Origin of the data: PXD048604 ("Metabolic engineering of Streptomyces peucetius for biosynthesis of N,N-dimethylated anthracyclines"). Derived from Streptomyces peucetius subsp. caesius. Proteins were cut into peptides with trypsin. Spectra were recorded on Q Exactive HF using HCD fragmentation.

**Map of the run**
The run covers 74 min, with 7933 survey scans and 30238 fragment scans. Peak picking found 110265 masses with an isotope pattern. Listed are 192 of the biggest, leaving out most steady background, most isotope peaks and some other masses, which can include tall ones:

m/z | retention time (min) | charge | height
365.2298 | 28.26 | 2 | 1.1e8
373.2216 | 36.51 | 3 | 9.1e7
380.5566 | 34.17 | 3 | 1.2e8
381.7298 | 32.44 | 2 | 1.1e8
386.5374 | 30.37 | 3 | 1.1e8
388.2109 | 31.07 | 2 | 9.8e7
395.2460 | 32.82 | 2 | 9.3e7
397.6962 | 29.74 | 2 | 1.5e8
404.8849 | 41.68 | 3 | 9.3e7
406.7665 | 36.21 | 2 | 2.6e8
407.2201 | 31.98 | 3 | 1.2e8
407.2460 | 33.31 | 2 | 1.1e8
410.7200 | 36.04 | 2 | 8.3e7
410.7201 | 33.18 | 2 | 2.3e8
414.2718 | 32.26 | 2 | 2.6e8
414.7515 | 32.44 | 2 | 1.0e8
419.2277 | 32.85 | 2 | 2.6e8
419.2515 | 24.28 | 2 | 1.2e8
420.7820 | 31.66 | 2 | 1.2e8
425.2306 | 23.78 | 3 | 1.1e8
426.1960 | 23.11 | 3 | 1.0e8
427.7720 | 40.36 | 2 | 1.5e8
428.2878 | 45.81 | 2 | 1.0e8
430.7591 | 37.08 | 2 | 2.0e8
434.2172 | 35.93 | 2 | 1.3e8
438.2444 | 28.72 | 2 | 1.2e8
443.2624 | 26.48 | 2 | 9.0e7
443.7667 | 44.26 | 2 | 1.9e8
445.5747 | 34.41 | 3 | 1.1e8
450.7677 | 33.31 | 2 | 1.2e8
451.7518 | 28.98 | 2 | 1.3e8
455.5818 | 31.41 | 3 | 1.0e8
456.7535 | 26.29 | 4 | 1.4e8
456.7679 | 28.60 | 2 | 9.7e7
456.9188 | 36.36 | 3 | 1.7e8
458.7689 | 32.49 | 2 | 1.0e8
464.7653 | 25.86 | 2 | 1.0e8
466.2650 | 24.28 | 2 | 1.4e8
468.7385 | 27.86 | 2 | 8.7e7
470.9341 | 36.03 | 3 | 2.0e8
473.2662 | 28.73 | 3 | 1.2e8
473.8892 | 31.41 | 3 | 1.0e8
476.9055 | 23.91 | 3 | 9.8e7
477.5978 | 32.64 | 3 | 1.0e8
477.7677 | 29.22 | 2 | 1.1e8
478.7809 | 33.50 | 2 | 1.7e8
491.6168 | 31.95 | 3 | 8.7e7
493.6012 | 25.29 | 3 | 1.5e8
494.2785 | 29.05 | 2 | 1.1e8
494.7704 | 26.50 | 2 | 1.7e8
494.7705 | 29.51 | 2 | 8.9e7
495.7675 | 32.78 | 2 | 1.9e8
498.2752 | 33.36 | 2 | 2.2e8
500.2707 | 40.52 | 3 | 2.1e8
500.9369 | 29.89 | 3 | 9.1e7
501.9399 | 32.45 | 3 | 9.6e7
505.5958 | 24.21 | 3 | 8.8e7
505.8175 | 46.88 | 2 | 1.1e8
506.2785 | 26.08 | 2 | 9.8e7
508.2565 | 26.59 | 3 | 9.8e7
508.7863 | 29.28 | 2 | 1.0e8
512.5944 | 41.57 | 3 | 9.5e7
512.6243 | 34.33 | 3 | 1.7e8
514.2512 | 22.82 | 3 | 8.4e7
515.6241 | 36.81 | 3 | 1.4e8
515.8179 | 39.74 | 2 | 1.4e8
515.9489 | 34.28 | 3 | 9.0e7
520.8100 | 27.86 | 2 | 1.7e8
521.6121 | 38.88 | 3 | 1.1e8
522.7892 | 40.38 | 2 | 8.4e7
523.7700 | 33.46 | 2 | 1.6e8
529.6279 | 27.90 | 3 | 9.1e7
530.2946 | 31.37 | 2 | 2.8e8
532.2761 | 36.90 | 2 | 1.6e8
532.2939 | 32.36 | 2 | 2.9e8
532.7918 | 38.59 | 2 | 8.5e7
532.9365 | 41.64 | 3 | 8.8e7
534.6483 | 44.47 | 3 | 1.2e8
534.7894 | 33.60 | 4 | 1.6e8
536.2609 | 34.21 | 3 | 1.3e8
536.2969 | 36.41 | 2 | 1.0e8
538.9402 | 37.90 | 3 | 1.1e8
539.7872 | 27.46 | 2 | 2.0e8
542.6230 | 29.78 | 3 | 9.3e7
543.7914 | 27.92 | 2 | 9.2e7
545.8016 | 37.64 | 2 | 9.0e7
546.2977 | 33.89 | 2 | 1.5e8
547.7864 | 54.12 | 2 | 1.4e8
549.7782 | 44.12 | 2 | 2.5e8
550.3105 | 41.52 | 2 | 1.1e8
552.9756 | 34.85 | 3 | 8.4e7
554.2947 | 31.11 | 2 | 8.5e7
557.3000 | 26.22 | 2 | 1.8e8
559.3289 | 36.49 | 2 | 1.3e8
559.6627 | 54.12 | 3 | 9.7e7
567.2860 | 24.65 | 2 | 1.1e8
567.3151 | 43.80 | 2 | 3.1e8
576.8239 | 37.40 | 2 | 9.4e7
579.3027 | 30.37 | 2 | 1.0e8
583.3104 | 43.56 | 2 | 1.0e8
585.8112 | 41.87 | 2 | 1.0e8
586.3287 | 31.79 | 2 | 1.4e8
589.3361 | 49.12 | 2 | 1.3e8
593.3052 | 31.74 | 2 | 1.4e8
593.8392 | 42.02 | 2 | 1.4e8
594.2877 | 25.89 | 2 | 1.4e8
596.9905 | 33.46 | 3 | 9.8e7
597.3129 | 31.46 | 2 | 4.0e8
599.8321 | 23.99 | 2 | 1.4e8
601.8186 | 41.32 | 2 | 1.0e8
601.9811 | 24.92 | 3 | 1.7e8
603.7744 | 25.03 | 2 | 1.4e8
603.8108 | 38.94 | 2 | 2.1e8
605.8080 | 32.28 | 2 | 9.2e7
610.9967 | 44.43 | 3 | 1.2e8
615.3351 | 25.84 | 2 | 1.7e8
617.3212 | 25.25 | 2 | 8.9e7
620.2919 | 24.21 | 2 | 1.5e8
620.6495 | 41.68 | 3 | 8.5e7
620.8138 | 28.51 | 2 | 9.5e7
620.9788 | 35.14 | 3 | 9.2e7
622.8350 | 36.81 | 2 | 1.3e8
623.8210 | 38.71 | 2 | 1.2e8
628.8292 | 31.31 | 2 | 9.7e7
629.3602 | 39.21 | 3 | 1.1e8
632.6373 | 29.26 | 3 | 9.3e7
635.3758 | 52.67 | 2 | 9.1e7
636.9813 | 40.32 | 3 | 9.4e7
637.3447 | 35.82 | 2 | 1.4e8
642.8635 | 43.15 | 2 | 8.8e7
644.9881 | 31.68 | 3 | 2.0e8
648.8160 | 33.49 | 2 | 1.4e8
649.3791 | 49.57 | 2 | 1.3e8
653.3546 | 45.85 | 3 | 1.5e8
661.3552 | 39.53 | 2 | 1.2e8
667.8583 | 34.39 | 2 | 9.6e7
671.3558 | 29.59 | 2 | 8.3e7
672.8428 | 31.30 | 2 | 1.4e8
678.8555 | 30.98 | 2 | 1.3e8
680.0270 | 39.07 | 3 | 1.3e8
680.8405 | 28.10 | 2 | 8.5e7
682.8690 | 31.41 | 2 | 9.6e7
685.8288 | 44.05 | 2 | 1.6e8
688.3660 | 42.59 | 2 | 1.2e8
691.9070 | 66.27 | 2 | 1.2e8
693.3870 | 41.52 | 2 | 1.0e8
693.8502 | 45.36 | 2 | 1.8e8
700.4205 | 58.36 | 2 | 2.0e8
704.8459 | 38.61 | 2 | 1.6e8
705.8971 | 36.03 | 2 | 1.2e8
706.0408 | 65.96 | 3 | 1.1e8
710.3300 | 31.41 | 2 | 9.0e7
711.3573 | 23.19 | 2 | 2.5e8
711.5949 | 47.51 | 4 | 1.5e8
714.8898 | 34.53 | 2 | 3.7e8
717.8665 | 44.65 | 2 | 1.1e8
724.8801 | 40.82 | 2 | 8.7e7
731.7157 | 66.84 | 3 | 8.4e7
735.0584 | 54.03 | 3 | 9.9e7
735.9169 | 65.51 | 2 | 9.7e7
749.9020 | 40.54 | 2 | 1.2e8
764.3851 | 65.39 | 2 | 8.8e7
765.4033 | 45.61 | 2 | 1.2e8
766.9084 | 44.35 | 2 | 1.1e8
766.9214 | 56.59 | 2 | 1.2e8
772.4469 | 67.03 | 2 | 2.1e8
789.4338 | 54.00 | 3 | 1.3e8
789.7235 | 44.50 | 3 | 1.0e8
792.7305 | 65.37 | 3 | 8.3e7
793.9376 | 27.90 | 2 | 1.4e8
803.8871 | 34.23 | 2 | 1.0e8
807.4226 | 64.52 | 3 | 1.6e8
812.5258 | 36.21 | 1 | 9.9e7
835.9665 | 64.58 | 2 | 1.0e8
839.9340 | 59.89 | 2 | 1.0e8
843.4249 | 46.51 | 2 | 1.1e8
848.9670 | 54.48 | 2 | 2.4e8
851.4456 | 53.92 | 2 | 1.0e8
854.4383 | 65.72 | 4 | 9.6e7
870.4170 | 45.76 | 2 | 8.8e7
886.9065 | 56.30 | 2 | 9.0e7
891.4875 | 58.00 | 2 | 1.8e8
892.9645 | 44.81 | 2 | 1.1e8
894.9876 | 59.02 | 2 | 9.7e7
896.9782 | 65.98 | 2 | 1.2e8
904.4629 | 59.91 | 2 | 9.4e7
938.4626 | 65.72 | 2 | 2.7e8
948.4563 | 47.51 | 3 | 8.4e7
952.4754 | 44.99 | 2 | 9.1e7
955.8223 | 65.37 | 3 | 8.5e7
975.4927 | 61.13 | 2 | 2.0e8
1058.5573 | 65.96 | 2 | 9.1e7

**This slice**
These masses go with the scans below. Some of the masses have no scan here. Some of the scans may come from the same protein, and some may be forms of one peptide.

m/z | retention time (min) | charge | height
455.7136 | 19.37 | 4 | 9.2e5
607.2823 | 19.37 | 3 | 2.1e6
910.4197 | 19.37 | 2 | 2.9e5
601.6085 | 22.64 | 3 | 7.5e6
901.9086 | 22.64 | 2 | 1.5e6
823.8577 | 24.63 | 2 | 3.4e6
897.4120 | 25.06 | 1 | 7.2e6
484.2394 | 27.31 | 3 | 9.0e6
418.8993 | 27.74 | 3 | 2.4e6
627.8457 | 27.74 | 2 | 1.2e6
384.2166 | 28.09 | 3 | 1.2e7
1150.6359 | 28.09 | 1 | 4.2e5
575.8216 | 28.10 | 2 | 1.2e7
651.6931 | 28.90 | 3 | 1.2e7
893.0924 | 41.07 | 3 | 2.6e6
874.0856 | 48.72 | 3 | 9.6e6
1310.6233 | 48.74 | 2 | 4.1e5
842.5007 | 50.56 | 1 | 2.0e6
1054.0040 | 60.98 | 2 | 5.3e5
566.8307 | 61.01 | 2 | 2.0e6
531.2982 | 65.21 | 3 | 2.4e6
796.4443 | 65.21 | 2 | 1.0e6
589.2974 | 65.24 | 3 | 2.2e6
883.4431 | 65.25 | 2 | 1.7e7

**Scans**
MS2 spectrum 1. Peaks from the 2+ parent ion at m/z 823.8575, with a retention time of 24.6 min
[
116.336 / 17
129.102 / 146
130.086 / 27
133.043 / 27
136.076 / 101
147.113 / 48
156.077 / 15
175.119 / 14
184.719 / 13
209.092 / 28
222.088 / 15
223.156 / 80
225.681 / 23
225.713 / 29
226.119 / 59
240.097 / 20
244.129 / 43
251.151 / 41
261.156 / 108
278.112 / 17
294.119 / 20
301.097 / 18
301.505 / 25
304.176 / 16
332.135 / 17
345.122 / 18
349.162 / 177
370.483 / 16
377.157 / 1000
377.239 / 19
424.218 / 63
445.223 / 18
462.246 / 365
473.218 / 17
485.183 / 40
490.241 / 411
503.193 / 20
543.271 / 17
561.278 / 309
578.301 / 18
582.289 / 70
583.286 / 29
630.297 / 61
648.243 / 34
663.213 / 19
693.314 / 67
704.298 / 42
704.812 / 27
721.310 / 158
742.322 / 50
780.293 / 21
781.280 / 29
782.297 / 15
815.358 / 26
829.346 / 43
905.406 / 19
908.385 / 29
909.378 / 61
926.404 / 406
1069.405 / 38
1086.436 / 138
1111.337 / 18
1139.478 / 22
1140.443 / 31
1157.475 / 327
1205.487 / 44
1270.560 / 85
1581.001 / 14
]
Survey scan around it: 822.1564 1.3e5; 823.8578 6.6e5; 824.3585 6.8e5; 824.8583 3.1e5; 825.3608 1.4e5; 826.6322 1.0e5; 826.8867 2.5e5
Candidate peptides:
  [-17.0265]-QQHIAC[+57.0215]PSC[+57.0215]GTYNK 99%
Source protein: Large ribosomal subunit protein bL32 (rpmF, A0ABY6ICC6)
Assignments:
ion	m/z
b3	377.157
b4	490.241
y8	926.404
a4	462.246
y10	1157.475
b5	561.278
a3	349.162
b6	721.310
y1-H2O	129.102
y9	1086.436
y2	261.156
imm. Y	136.076
y11	1270.560
int HI-CO	223.156
y5	582.289
a6	693.314
y3	424.218
y8-NH3	909.378
y6	742.322
y1	147.113
b11-H2O	1205.487
y2-NH3	244.129
y7	829.346
int HI	251.151
y9-NH3	1069.405
y10-NH3	1140.443
y8-H2O	908.385
y1-NH3	130.086
imm. C(cam)	133.043
b2	240.097
int PSC[+57.0215]GT	503.193
int C[+57.0215]PS	345.122
b4-NH3	473.218
int YN	278.112
b5-H2O	543.271
b2-H2O	222.088

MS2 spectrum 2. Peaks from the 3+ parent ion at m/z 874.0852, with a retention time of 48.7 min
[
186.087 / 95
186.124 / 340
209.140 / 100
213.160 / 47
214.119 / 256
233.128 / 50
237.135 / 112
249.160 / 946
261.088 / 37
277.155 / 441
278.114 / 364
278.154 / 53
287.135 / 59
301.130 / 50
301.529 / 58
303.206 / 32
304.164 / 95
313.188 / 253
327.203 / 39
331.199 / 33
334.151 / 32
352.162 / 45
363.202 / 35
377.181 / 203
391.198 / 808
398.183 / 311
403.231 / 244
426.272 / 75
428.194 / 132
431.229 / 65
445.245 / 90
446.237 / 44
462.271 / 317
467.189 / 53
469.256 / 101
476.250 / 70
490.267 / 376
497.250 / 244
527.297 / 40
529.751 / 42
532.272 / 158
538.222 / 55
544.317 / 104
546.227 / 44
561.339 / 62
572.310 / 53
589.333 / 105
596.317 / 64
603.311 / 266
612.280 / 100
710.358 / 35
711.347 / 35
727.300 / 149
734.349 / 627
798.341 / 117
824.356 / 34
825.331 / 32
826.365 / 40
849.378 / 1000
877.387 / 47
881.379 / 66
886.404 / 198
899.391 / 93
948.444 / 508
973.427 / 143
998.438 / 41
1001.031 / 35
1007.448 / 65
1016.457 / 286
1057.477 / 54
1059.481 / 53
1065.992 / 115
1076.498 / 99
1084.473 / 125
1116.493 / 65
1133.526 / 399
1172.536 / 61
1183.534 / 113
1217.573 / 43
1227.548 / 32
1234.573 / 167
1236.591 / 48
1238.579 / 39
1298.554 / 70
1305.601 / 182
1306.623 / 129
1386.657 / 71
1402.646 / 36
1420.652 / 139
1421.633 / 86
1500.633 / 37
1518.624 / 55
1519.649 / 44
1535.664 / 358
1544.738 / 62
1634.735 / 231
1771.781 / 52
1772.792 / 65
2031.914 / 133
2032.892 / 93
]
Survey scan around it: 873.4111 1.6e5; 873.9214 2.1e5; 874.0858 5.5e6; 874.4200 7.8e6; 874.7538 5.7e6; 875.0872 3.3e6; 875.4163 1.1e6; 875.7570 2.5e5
Candidate peptides:
  LYNVVPYHVDDATGQVDMAEVER 99%
Assignments:
ion	m/z
y7	849.378
a2	249.160
b3	391.198
y6	734.349
y8	948.444
b2	277.155
y10	1133.526
b4	490.267
int YN	278.114
y14	1535.664
int NV-CO	186.124
a4	462.271
int PYH	398.183
y18++	1016.457
y5	603.311
int NV	214.119
int NVV	313.188
int VPYH	497.250
y3	403.231
y15	1634.735
int YNV	377.181
y16++	886.404
y12	1305.601
y11	1234.573
y4	532.272
int PYHVDD	727.300
y13	1420.652
y18	2031.914
y19++	1065.992
int HV	237.135
b5	589.333
int PYHVD	612.280
int HV-CO	209.140
y9	1076.498
y2	304.164
int GQ	186.087
b12	1386.657
int YNVV	476.250
y18-H2O++	1007.448
y16 M+1	1772.792
y10-NH3	1116.493
b14	1544.738
a5	561.339
y21++	1172.536
y2-NH3	287.135
y14-NH3	1518.624
y19-NH3++	1057.477
y9-NH3	1059.481
int HVDD	467.189
b5-NH3	572.310
y16	1771.781
int YH	301.130
y16-H2O++	877.387
int HVD	352.162
y9-H2O++	529.751
a3	363.202

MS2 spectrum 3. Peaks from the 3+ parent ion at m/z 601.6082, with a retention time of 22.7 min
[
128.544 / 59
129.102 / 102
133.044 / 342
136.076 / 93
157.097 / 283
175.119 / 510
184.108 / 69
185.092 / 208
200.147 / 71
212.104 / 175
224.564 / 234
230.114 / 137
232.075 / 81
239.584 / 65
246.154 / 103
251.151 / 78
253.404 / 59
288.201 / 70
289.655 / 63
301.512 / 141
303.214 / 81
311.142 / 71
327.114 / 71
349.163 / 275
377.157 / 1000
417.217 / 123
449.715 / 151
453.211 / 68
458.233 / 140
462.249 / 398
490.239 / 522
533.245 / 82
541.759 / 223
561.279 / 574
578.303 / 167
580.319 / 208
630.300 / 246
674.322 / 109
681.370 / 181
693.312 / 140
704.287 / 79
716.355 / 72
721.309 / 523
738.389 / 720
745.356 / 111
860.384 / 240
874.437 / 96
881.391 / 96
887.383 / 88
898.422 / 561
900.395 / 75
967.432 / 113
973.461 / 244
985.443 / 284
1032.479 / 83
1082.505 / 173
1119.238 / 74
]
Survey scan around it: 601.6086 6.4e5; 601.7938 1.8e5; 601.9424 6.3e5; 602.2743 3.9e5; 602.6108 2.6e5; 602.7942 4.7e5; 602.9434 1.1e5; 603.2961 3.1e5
Against scan 1, this peptide measures about 156.10 Da heavier. Recurring here: scan 1's b3, b4, b5 and b6. Shifted by that mass: scan 1's y1 to 303.214 (y2 here), y3 to 580.319 (y4 here), y5 to 738.389 (y6 here), y6 to 898.422 (y7 here), y8 to 1082.505 (y9 here).
Candidate peptides:
  [-17.0265]-QQHIAC[+57.0215]PSC[+57.0215]GTYNKR 99%
Source protein: Large ribosomal subunit protein bL32 (rpmF, A0ABY6ICC6)
Assignments:
ion	m/z
b3	377.157
y6	738.389
b5	561.279
y7	898.422
b6	721.309
b4	490.239
y1	175.119
a4	462.249
imm. C(cam)	133.044
int PS-CO	157.097
a3	349.163
y9++	541.759
y4	580.319
int PS	185.092
y5	681.370
a2	212.104
y9	1082.505
y7++	449.715
a6	693.312
y7-NH3	881.391
imm. Y	136.076
b8-H2O	887.383
y9-NH3++	533.245
int AC[+57.0215]	232.075
y2	303.214
b6-NH3	704.287
int HI	251.151

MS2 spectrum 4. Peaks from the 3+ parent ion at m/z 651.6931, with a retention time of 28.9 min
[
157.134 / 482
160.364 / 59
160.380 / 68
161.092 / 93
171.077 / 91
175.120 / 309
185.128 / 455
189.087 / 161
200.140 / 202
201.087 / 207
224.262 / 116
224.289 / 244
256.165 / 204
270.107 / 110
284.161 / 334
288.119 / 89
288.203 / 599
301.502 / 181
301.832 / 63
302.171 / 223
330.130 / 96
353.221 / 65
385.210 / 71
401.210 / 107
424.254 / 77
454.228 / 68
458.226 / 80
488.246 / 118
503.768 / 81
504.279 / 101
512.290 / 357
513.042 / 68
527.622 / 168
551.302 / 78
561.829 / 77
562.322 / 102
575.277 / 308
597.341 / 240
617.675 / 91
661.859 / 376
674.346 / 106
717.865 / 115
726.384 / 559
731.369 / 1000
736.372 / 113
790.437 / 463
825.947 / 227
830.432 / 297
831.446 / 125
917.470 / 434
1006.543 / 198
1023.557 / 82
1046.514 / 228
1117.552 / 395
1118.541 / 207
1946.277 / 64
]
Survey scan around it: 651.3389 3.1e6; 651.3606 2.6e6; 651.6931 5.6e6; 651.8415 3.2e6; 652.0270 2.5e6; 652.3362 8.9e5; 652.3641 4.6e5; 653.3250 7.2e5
Candidate peptides: unidentified
Several fragments fit a peptide of similar m/z: AIAESVGVSSPER, 2+, precursor 651.34. Ions: y1 175.120, b2 185.128, b3 256.165, b4 385.210, y4 488.246, y5 575.277, y6 674.346, y7 731.369, y8 830.432, y9 917.470, y10 1046.514, y11 1117.552

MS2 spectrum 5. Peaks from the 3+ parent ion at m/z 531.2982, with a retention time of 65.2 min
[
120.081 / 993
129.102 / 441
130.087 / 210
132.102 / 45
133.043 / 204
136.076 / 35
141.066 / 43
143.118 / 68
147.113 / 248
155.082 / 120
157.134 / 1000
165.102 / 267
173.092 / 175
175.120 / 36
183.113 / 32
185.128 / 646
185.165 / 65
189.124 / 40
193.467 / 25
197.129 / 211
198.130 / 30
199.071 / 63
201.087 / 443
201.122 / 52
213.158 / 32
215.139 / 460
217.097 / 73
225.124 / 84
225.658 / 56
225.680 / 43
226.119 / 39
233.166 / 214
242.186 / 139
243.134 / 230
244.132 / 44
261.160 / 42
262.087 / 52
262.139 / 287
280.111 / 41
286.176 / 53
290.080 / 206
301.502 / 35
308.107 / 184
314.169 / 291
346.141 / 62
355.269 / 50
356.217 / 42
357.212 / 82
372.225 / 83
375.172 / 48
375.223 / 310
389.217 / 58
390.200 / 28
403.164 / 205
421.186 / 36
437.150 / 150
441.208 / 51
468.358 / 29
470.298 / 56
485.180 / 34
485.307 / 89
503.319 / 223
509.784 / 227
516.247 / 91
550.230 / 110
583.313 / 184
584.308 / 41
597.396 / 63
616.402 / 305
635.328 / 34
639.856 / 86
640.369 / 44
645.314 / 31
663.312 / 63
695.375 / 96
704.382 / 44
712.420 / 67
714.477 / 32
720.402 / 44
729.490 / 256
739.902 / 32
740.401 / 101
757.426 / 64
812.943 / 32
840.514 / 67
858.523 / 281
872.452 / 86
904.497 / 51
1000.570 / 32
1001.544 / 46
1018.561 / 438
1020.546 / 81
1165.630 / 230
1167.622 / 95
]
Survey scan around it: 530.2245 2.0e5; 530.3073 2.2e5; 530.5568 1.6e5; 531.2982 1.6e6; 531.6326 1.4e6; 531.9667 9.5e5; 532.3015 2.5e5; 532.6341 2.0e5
Candidate peptides:
  LAELFC[+57.0215]EILKLDK 99%
Assignments:
ion	m/z
a2	157.134
imm. F	120.081
b2	185.128
int EL-CO	215.139
int AE	201.087
y1-H2O	129.102
y8	1018.561
y3	375.223
y5	616.402
b3	314.169
y2	262.139
y7	858.523
y6	729.490
y1	147.113
int EL	243.134
y9	1165.630
y8++	509.784
y4	503.319
int LF-CO	233.166
y1-NH3	130.087
int C[+57.0215]E	290.080
int C[+57.0215]EI	403.164
imm. C(cam)	133.043
int FC[+57.0215]	308.107
y9++	583.313
int AE-CO	173.092
int FC[+57.0215]E	437.150
int LK	242.186
int ELFC[+57.0215]	550.230
y11-H2O++	695.375
int C[+57.0215]EIL	516.247
y4-H2O	485.307
y10++	639.856
int EL-H2O	225.124
y3-H2O	357.212
y7-H2O	840.514
int LKLD	470.298
a3	286.176
int C[+57.0215]E-CO	262.087
int ILK	355.269
y11++	704.382
y2-H2O	244.132
int LF	261.160
int EIL	356.217
int FC[+57.0215]-CO	280.111
y12++	739.902
int ILKL	468.358
int ELF	390.200

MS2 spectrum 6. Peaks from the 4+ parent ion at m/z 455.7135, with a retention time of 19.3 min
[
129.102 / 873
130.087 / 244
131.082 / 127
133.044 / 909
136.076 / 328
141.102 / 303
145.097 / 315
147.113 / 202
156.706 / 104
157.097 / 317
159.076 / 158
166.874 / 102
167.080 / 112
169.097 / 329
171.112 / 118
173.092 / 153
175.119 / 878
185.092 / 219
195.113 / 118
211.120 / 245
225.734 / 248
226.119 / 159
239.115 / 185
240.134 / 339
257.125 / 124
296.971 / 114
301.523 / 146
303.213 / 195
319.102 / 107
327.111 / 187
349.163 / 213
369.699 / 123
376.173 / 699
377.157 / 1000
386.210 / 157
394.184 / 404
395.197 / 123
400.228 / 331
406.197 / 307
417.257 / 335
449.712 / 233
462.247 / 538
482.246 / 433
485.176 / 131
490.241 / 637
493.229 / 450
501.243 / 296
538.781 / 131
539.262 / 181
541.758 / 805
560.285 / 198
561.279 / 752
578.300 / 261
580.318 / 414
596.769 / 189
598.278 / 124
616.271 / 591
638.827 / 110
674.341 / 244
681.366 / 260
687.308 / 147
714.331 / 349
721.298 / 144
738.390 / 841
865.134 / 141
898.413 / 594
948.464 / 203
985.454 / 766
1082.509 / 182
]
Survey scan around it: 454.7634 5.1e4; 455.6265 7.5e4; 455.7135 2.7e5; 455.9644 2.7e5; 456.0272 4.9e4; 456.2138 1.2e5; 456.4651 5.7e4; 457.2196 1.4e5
Compared with scan 3, the neutral mass is about 17.02 Da heavier. Shared peaks include that scan's y2, y4, y5, y6, y7, y7++, y9 and y9++. Moved by the same mass: that scan's b3 to 394.184, b5 to 578.300.
Candidate peptides:
  QQHIAC[+57.0215]PSC[+57.0215]GTYNKR 99%
Source protein: Large ribosomal subunit protein bL32 (rpmF, A0ABY6ICC6)
Assignments:
ion	m/z
b3-NH3	377.157
imm. C(cam)	133.044
y1	175.119
y6	738.390
y9++	541.758
y8	985.454
b5-NH3	561.279
b3-H2O	376.173
b4-NH3	490.241
y7	898.413
y8++	493.229
y4	580.318
b3	394.184
y3	417.257
y3-NH3	400.228
imm. Y	136.076
int PS-CO	157.097
b5	578.300
y5	681.366
y7++	449.712
int PS	185.092
b5-H2O	560.285
y2	303.213
b2-H2O	239.115
y9	1082.509
int GT	159.076
b6-NH3	721.298
int GT-CO	131.082
b2	257.125
y6++	369.699
int PS-H2O	167.080

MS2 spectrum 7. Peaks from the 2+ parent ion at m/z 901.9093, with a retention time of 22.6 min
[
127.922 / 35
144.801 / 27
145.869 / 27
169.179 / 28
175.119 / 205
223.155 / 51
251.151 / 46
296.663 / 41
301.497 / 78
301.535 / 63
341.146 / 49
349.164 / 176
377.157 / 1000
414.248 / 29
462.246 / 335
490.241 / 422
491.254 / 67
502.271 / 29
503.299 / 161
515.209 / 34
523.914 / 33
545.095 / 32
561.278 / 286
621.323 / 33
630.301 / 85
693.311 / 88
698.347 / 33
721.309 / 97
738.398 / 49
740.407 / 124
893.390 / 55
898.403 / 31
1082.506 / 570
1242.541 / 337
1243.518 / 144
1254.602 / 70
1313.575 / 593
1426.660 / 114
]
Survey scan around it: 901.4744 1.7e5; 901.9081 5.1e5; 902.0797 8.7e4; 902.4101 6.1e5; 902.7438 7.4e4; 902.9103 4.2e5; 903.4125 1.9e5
Same neutral mass as scan 3, at another charge and at about the same time. Shared peaks include scan 3's b3, b4, b5, b6, y1 and y9.
Candidate peptides:
  [-17.0265]-QQHIAC[+57.0215]PSC[+57.0215]GTYNKR 99%
Source protein: Large ribosomal subunit protein bL32 (rpmF, A0ABY6ICC6)
Assignments:
ion	m/z
b3	377.157
y11	1313.575
y9	1082.506
b4	490.241
y10	1242.541
a4	462.246
b5	561.278
y1	175.119
a3	349.164
y12	1426.660
b6	721.309
a6	693.311
precursor-NH3++	893.390
int HI-CO	223.155
int HI	251.151

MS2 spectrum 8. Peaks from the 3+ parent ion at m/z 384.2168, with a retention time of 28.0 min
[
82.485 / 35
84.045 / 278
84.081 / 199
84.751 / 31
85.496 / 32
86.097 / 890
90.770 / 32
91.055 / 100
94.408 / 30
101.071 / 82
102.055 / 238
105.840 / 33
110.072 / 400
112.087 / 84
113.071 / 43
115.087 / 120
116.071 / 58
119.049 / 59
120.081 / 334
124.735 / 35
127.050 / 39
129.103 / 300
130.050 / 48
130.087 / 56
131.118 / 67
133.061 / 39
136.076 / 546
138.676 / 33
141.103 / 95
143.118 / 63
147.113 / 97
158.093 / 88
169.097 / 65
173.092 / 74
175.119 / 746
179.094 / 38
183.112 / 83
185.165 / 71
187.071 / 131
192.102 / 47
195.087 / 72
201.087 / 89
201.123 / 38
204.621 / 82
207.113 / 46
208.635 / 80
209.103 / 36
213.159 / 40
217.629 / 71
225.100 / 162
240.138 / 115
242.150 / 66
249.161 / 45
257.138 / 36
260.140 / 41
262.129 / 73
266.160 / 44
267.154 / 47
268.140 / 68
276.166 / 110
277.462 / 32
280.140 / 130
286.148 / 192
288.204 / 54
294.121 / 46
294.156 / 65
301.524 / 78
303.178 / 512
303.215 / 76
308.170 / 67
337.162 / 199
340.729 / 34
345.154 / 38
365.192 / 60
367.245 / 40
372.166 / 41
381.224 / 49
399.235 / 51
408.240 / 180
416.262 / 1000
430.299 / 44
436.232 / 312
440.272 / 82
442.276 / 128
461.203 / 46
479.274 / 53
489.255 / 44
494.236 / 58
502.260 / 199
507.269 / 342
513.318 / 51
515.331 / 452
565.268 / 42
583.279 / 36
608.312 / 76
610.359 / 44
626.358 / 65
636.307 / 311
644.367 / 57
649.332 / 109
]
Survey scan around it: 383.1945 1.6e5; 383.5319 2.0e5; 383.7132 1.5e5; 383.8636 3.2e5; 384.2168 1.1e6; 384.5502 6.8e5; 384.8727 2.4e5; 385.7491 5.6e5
Candidate peptides:
  AAHGVAEVLQR 99%
Assignments:
ion	m/z
y3	416.262
imm. L/I	86.097
y1	175.119
y2	303.178
y4	515.331
imm. H	110.072
b6	507.269
b5	436.232
b7	636.307
imm. E-H2O	84.045
imm. E	102.055
b4	337.162
y2-NH3	286.148
b3	280.140
a2	115.087
int AE	201.087
y1-NH3	158.093
imm. R-NH3	112.087
imm. Q	101.071
y3++	208.635
a7	608.312
int AE-CO	173.092
b3-H2O	262.129
int HG	195.087
int VL-CO	185.165
int LQ	242.150
int HGV	294.156
y5-H2O	626.358
int AHGV	365.192
y5	644.367
a6	479.274
y3-NH3	399.235
b6-H2O	489.255
int VL	213.159
int AH	209.103

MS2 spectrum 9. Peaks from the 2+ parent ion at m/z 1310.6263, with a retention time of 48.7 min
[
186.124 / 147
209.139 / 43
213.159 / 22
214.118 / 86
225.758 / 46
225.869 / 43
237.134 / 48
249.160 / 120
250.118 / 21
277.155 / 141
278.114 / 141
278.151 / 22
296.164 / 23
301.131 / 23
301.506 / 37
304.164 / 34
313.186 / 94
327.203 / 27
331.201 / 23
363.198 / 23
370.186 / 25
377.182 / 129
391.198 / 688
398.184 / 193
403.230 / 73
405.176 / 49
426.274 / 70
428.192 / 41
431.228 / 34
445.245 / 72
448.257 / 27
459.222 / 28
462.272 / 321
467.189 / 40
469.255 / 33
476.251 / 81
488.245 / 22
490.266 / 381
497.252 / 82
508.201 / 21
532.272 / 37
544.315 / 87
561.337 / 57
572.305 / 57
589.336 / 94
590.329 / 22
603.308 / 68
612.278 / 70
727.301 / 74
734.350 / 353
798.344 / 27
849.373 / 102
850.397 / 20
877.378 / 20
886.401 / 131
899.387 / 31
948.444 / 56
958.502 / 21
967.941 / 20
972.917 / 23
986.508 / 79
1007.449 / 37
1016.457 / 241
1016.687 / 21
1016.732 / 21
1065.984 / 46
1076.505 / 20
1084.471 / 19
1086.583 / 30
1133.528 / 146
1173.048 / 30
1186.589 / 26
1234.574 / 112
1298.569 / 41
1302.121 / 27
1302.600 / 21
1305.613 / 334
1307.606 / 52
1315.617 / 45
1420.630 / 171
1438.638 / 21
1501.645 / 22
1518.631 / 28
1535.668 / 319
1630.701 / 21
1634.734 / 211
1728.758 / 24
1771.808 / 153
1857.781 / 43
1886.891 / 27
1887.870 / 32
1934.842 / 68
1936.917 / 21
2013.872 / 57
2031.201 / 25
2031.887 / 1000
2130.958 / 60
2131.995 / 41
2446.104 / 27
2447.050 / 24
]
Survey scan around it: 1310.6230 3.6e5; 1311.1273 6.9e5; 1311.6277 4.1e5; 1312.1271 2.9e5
The same neutral mass as scan 2, at another charge and at about the same time. Shared peaks include that scan's y13, y14, y15, y16, y16++, y18, y18++ and y19++.
Candidate peptides:
  LYNVVPYHVDDATGQVDMAEVER 99%
Assignments:
ion	m/z
y18	2031.887
b3	391.198
b4	490.266
y6	734.350
y12	1305.613
a4	462.272
y14	1535.668
y18++	1016.457
y15	1634.734
int PYH	398.184
y13	1420.630
y16	1771.808
int NV-CO	186.124
y10	1133.528
b2	277.155
int YN	278.114
y16++	886.401
int YNV	377.182
a2	249.160
y11	1234.574
y7	849.373
int NVV	313.186
b5	589.336
int NV	214.118
int VPYH	497.252
int YNVV	476.251
b8	986.508
int PYHVDD	727.301
y3	403.230
int PYHVD	612.278
y17	1934.842
y5	603.308
y19	2130.958
b5-NH3	572.305
y18-H2O	2013.872
a5	561.337
y8	948.444
int HV	237.134
y19++	1065.984
b11	1315.617
int HV-CO	209.139
int HVDD	467.189
y4	532.272
y18-H2O++	1007.449
y2	304.164
y14-NH3	1518.631
b17	1886.891
precursor-NH3++	1302.121
b22	2446.104
a3	363.198
int YH	301.131
int YN-CO	250.118
y17++	967.941
y9	1076.505

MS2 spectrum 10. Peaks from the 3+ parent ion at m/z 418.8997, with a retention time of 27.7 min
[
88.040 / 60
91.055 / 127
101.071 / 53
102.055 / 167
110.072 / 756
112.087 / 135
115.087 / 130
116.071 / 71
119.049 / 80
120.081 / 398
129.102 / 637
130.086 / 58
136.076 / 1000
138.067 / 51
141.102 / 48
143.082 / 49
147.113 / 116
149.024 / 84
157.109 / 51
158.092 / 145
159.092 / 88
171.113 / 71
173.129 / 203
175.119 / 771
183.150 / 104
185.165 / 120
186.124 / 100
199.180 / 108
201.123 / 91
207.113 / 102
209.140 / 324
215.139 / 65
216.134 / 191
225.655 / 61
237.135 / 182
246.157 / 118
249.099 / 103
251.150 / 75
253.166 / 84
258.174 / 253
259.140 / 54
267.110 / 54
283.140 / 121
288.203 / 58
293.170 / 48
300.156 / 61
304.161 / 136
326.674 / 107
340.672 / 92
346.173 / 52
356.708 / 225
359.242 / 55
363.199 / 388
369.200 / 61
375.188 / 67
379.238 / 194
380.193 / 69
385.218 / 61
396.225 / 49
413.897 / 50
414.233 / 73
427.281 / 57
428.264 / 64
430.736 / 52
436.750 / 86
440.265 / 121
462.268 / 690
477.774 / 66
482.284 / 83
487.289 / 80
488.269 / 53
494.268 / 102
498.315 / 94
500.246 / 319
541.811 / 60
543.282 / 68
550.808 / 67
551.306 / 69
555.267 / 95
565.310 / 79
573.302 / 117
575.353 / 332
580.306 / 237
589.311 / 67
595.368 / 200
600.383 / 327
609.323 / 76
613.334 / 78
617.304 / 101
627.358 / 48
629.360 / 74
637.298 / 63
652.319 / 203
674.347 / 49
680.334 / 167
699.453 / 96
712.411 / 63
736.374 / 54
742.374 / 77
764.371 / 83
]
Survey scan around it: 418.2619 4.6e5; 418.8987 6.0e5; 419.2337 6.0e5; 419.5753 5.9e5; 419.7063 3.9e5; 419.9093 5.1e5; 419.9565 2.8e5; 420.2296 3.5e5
Candidate peptides:
  DGKLEHLVSTR 99%
Assignments:
ion	m/z
y1	175.119
imm. H	110.072
y4	462.268
y3	363.199
y5	575.353
y6++	356.708
imm. E	102.055
b6	680.334
y1-NH3	158.092
imm. R-NH3	112.087
b3-H2O	283.140
b6++	340.672
b4	414.233
int LEH	380.193
b5	543.282
y8++	477.774
y6	712.411
a1	88.040
y2-NH3	259.140
y3-NH3	346.173
y1-H2O	157.109
b4-H2O	396.225
Looks chimeric with: YFEARPYPPGEHGR, 4+, precursor 419.71. Ions: y3 369.200, y5 555.267, y6 652.319, b6 764.371

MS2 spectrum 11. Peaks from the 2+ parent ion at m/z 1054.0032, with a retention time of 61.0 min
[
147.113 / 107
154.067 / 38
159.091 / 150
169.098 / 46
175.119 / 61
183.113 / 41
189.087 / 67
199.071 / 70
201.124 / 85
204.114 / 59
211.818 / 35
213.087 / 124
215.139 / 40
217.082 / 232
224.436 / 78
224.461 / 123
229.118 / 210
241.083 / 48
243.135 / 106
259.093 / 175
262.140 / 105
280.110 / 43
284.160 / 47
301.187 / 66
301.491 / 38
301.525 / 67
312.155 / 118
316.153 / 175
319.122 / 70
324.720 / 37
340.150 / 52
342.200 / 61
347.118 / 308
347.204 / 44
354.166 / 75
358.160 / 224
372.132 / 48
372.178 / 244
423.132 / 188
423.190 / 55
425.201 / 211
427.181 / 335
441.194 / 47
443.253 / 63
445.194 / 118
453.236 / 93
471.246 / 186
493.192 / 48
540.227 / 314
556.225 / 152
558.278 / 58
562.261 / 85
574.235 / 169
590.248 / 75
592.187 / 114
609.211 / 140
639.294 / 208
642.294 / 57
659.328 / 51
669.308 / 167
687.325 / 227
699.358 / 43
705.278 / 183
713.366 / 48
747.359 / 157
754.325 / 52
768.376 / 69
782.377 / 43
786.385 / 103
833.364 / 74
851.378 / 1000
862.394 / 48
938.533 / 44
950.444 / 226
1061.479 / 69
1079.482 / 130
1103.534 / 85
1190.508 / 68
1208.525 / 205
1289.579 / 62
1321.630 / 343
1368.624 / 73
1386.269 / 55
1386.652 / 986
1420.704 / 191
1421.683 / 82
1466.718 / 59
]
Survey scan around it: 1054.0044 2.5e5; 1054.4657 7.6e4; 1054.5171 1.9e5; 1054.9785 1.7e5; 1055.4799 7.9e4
Candidate peptides:
  SEVEELVLEEVPDVDYDK 99%
Assignments:
ion	m/z
y7	851.378
y11	1321.630
b4-H2O	427.181
y4	540.227
int EEL	372.178
b2	217.082
b6	687.325
y8	950.444
int EVE	358.160
y3	425.201
int EV	229.118
y5	639.294
y10	1208.525
y12	1420.704
int VEEL	471.246
b3	316.153
int EE	259.093
b5	574.235
b6-H2O	669.308
b5-H2O	556.225
y9	1079.482
int PD	213.087
int VPD	312.155
b4	445.194
y1	147.113
int EL	243.135
y2	262.140
b7	786.385
int EV-CO	201.124
int EEL-H2O	354.166
int PDVDY	590.248
y7-H2O	833.364
b2-H2O	199.071
y9-H2O	1061.479
b7-H2O	768.376
y10-H2O	1190.508
a2	189.087
int ELV	342.200
int EVE-H2O	340.150
y6	754.325
a6	659.328
int DVDY	493.192
int EE-H2O	241.083
int EVPD	441.194
int EL-CO	215.139
Looks chimeric with: WC[+57.0215]FDIPGEAGLDAAEETAR, 2+, precursor 1054.47. Ions: y1 175.119, b2 347.118, y3 347.204, b4 609.211, y7 747.359, y8 862.394, y11 1103.534, y14 1386.652

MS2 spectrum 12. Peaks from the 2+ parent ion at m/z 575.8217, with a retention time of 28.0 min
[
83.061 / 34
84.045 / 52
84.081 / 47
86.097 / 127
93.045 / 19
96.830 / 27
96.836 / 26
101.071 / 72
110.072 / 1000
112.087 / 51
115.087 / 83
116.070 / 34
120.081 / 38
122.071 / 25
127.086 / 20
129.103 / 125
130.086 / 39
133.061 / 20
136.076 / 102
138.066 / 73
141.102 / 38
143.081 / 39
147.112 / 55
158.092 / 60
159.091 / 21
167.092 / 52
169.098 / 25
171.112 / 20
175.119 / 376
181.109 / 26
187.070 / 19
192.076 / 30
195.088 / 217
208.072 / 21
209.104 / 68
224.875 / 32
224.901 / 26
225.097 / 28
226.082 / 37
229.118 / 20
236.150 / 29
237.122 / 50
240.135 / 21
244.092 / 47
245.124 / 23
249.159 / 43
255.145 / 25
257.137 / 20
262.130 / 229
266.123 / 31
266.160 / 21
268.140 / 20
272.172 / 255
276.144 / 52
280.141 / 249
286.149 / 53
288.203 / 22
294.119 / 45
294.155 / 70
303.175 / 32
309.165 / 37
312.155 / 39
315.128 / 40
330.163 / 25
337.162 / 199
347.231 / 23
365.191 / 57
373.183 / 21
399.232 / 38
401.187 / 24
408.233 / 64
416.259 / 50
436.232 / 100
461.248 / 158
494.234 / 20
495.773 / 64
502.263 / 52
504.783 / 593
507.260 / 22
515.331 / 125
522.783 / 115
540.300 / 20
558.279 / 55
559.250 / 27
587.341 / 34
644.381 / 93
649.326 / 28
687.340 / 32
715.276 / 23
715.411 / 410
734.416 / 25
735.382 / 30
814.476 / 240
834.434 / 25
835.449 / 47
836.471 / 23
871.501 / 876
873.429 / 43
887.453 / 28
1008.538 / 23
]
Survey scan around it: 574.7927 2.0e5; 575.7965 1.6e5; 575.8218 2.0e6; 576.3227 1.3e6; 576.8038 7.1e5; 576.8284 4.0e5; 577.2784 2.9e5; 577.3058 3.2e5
The same neutral mass as scan 8, in a different charge state and at about the same time. The peaks in common include that scan's b4, b5, b6, y1, y2, y3, y4 and y5.
Candidate peptides:
  AAHGVAEVLQR 99%
Assignments:
ion	m/z
imm. H	110.072
y8	871.501
y9++	504.783
y6	715.411
y1	175.119
b3	280.141
y7	814.476
b3-H2O	262.130
int HG	195.088
b4	337.162
imm. L/I	86.097
y4	515.331
b5	436.232
y5	644.381
a2	115.087
imm. Q	101.071
int HGV	294.155
int AH	209.104
y9-H2O++	495.773
a5	408.233
y1-NH3	158.092
int AHGV	365.191
y2-NH3	286.149
int HG-CO	167.092
imm. E-H2O	84.045
imm. R-NH3	112.087
y3	416.259
b2	143.081
y3-NH3	399.232
a4	309.165
y2	303.175
int AHG	266.123
b8	735.382
int AH-CO	181.109
b6	507.260
y10++	540.300
int VA	171.112
int EV	229.118

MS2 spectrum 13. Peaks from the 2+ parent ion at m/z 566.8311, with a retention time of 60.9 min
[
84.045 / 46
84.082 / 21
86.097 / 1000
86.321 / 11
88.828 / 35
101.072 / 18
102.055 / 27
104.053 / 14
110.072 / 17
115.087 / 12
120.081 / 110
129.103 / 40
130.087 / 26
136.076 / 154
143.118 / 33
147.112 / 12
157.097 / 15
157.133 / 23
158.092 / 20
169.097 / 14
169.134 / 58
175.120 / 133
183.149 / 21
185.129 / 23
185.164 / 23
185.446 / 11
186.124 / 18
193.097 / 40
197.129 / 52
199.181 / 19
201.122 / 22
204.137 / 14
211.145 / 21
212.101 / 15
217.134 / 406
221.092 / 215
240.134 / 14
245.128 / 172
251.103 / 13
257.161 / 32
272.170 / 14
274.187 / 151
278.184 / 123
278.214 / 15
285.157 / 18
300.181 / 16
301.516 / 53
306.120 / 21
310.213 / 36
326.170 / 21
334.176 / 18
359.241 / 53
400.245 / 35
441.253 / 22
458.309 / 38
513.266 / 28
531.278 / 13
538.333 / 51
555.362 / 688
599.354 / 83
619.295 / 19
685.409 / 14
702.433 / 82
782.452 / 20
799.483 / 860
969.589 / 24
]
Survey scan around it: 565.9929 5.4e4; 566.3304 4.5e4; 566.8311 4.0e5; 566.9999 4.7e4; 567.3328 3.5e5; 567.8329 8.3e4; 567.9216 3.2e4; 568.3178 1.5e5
Candidate peptides:
  YGIPFPVLAR 99%
Source protein: NCS1 family nucleobase:cation symporter-1 (OGH68_30795, A0ABY6IEI2)
Assignments:
ion	m/z
imm. L/I	86.097
y7	799.483
y5	555.362
int PF-CO	217.134
b2	221.092
int PF	245.128
imm. Y	136.076
y1	175.120
y5++	278.184
imm. F	120.081
y6	702.433
int PV-CO	169.134
y3	359.241
int PV	197.129
y5-NH3	538.333
a2	193.097
y4	458.309
int PVL	310.213
y7++	400.245
y9	969.589
int LA	185.129
int LA-CO	157.133
int PFPV	441.253
int IP-CO	183.149
int IP	211.145
y1-NH3	158.092
y7-NH3	782.452
b3	334.176
y6-NH3	685.409

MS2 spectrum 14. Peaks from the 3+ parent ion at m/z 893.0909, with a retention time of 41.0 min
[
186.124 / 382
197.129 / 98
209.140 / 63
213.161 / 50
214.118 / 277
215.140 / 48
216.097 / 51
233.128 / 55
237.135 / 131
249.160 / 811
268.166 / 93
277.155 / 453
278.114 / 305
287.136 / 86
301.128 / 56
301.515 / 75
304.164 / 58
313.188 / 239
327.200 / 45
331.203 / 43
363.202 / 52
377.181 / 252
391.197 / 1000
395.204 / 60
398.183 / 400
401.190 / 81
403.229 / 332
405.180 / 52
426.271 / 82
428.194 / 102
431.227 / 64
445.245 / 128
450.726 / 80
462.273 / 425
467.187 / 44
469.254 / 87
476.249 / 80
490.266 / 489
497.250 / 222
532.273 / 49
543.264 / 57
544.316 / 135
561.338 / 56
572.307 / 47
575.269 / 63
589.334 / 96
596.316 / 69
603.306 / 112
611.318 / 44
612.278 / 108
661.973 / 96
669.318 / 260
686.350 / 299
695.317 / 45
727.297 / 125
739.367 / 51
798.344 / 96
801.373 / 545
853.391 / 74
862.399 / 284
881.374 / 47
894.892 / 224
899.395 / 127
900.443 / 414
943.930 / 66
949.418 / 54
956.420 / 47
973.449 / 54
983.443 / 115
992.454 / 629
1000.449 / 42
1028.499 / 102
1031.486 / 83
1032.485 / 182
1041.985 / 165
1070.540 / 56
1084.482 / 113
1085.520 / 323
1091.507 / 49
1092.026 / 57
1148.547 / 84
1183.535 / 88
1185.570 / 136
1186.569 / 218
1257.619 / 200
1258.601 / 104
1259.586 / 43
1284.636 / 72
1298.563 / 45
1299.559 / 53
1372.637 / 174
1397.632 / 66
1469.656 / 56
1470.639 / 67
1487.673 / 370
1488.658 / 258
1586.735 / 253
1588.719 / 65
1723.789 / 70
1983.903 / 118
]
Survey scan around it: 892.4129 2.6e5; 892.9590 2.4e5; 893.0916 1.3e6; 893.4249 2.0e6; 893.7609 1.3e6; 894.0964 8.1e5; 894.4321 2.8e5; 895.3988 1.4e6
Against scan 9, this peptide measures about 57.01 Da heavier. Shared peaks include that scan's b2, b3, b4, b5, y2, y3, y4 and y5.
Candidate peptides:
  LYNVVPYH[+57.0215]VDDATGQVDMAEVER 55%
  LYNVVPYHVD[+57.0215]DATGQVDMAEVER 15%
The doubt is over which residue is modified.
Assignments, assuming the first:
ion	m/z
b3	391.197
a2	249.160
b4	490.266
b2	277.155
a4	462.273
y3	403.229
int YNV	377.181
int NVV	313.188
b10	1257.619
y5	603.306
b5	589.334
y2-NH3	287.136
int YNVV	476.249
y2	304.164
a5	561.338
a3	363.202
y4	532.273
b5-NH3	572.307

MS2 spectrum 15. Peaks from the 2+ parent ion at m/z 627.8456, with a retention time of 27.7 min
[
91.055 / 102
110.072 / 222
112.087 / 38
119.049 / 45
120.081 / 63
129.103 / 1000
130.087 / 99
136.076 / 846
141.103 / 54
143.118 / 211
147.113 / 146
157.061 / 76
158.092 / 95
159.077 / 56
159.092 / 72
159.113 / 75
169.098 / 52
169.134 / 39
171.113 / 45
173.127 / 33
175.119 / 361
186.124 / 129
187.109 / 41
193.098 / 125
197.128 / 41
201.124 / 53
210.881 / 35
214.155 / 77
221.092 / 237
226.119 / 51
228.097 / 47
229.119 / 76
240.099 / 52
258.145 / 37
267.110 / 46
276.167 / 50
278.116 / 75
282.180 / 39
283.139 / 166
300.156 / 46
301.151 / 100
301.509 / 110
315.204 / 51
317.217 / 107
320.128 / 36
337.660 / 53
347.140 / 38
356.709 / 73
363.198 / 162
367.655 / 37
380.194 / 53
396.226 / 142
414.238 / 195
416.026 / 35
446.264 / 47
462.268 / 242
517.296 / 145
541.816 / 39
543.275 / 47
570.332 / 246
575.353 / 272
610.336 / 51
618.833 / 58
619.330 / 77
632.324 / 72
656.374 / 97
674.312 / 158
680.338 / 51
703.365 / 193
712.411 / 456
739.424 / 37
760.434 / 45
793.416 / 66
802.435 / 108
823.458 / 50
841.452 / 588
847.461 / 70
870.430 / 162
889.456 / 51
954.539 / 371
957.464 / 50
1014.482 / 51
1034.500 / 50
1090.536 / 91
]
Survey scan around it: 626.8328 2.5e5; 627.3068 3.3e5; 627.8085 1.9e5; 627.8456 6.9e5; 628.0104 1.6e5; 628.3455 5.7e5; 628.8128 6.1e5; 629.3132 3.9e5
The same neutral mass as scan 10, in a different charge state and at about the same time. The peaks in common include that scan's b5, b6, y1, y3, y4, y5, y6 and y6++.
Candidate peptides:
  DGKLEHLVSTR 99%
Assignments:
ion	m/z
y7	841.452
y6	712.411
y8	954.539
y1	175.119
y5	575.353
y10++	570.332
y4	462.268
imm. H	110.072
b4	414.238
b3-H2O	283.139
y3	363.198
b4-H2O	396.226
b3	301.151
y1-NH3	158.092
precursor-NH3++	619.330
y6++	356.709
b7	793.416
precursor-H2O++	618.833
int LEH	380.194
b6	680.338
y2	276.167
b5	543.275
y9++	541.816
imm. R-NH3	112.087

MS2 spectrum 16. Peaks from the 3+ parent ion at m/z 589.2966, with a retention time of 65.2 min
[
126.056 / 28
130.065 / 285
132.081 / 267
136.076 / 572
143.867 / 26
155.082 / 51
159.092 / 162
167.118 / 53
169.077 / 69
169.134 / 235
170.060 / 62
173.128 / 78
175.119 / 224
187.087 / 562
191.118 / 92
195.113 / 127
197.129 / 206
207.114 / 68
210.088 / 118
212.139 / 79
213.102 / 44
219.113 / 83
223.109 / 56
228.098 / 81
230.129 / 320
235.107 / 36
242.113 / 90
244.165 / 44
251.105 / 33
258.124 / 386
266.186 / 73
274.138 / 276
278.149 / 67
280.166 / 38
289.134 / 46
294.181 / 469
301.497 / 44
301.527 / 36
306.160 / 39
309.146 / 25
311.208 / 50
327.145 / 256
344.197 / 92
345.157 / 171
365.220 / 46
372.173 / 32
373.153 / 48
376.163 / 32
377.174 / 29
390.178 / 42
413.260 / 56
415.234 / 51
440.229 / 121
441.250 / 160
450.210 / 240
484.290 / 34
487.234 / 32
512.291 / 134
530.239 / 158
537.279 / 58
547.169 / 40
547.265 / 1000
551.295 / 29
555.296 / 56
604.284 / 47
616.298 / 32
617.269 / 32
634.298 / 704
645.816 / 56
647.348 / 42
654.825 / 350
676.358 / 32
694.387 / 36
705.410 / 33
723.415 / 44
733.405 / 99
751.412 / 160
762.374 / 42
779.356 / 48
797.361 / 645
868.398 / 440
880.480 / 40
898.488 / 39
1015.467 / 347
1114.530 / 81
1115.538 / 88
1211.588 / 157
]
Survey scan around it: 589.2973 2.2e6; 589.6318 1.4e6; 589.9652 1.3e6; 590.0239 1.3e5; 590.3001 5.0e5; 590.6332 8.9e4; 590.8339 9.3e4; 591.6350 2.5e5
Candidate peptides:
  AWSLPPVFAYSPGAM[+15.9949]R 98%
Assignments:
ion	m/z
y5	547.265
y6	634.298
y7	797.361
imm. Y	136.076
int PPV	294.181
y8	868.398
b2	258.124
y12++	654.825
y9	1015.467
a2	230.129
y5++	274.138
b3-H2O	327.145
y4	450.210
int PV-CO	169.134
y1	175.119
int PV	197.129
b3	345.157
imm. W	159.092
int PPVF	441.250
b7	751.412
y5-NH3	530.239
y11	1211.588
int PP	195.113
b4-H2O	440.229
b7-H2O	733.405
int FA-CO	191.118
int PVF	344.197
int SPG	242.113
y10 M+1	1115.538
int FA	219.113
y10	1114.530
int AY-CO	207.114
b5-H2O	537.279
int YS-CO	223.109
y12-H2O++	645.816
b5	555.296
int PP-CO	167.118
int PVFA	415.234
int PG	155.082
y7-H2O	779.356
int PGAM[+15.9949]	373.153
a7	723.415
y7-H2O++	390.178
b8-H2O	880.480
b8	898.488
int AY	235.107
int YS	251.105
y6-NH3	617.269
y3-NH3	376.163

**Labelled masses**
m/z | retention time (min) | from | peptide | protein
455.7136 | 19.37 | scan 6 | QQHIAC[+57.0215]PSC[+57.0215]GTYNKR | rpmF
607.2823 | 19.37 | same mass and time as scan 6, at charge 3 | QQHIAC[+57.0215]PSC[+57.0215]GTYNKR | rpmF
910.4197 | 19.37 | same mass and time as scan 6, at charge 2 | QQHIAC[+57.0215]PSC[+57.0215]GTYNKR | rpmF
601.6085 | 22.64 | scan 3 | [-17.0265]-QQHIAC[+57.0215]PSC[+57.0215]GTYNKR | rpmF
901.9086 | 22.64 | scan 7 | [-17.0265]-QQHIAC[+57.0215]PSC[+57.0215]GTYNKR | rpmF
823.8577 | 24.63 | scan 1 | [-17.0265]-QQHIAC[+57.0215]PSC[+57.0215]GTYNK | rpmF
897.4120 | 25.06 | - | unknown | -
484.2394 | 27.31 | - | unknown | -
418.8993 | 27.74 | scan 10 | DGKLEHLVSTR | -
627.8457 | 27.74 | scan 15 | DGKLEHLVSTR | -
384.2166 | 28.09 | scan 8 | AAHGVAEVLQR | -
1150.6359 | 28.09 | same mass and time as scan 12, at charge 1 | AAHGVAEVLQR | -
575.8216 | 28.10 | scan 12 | AAHGVAEVLQR | -
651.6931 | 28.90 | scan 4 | unknown | -
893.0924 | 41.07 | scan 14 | LYNVVPYH[+57.0215]VDDATGQVDMAEVER (uncertain) | -
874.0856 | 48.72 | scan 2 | LYNVVPYHVDDATGQVDMAEVER | -
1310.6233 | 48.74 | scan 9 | LYNVVPYHVDDATGQVDMAEVER | -
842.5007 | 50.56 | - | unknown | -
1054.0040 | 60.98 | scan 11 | SEVEELVLEEVPDVDYDK | -
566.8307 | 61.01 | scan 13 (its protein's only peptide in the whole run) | YGIPFPVLAR | NCS1 family nucleobase:cation symporter-1 (A0ABY6IEI2) (rests on one peptide)
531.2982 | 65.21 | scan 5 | LAELFC[+57.0215]EILKLDK | -
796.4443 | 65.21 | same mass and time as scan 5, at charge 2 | LAELFC[+57.0215]EILKLDK | -
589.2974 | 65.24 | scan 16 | AWSLPPVFAYSPGAM[+15.9949]R | -
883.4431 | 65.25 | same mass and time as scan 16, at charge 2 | AWSLPPVFAYSPGAM[+15.9949]R | -

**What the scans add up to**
- Scans 1, 3, 6 and 7: 2 peptides of Large ribosomal subunit protein bL32 (rpmF, A0ABY6ICC6). These scans cover residues 38-52 of its 57 residues.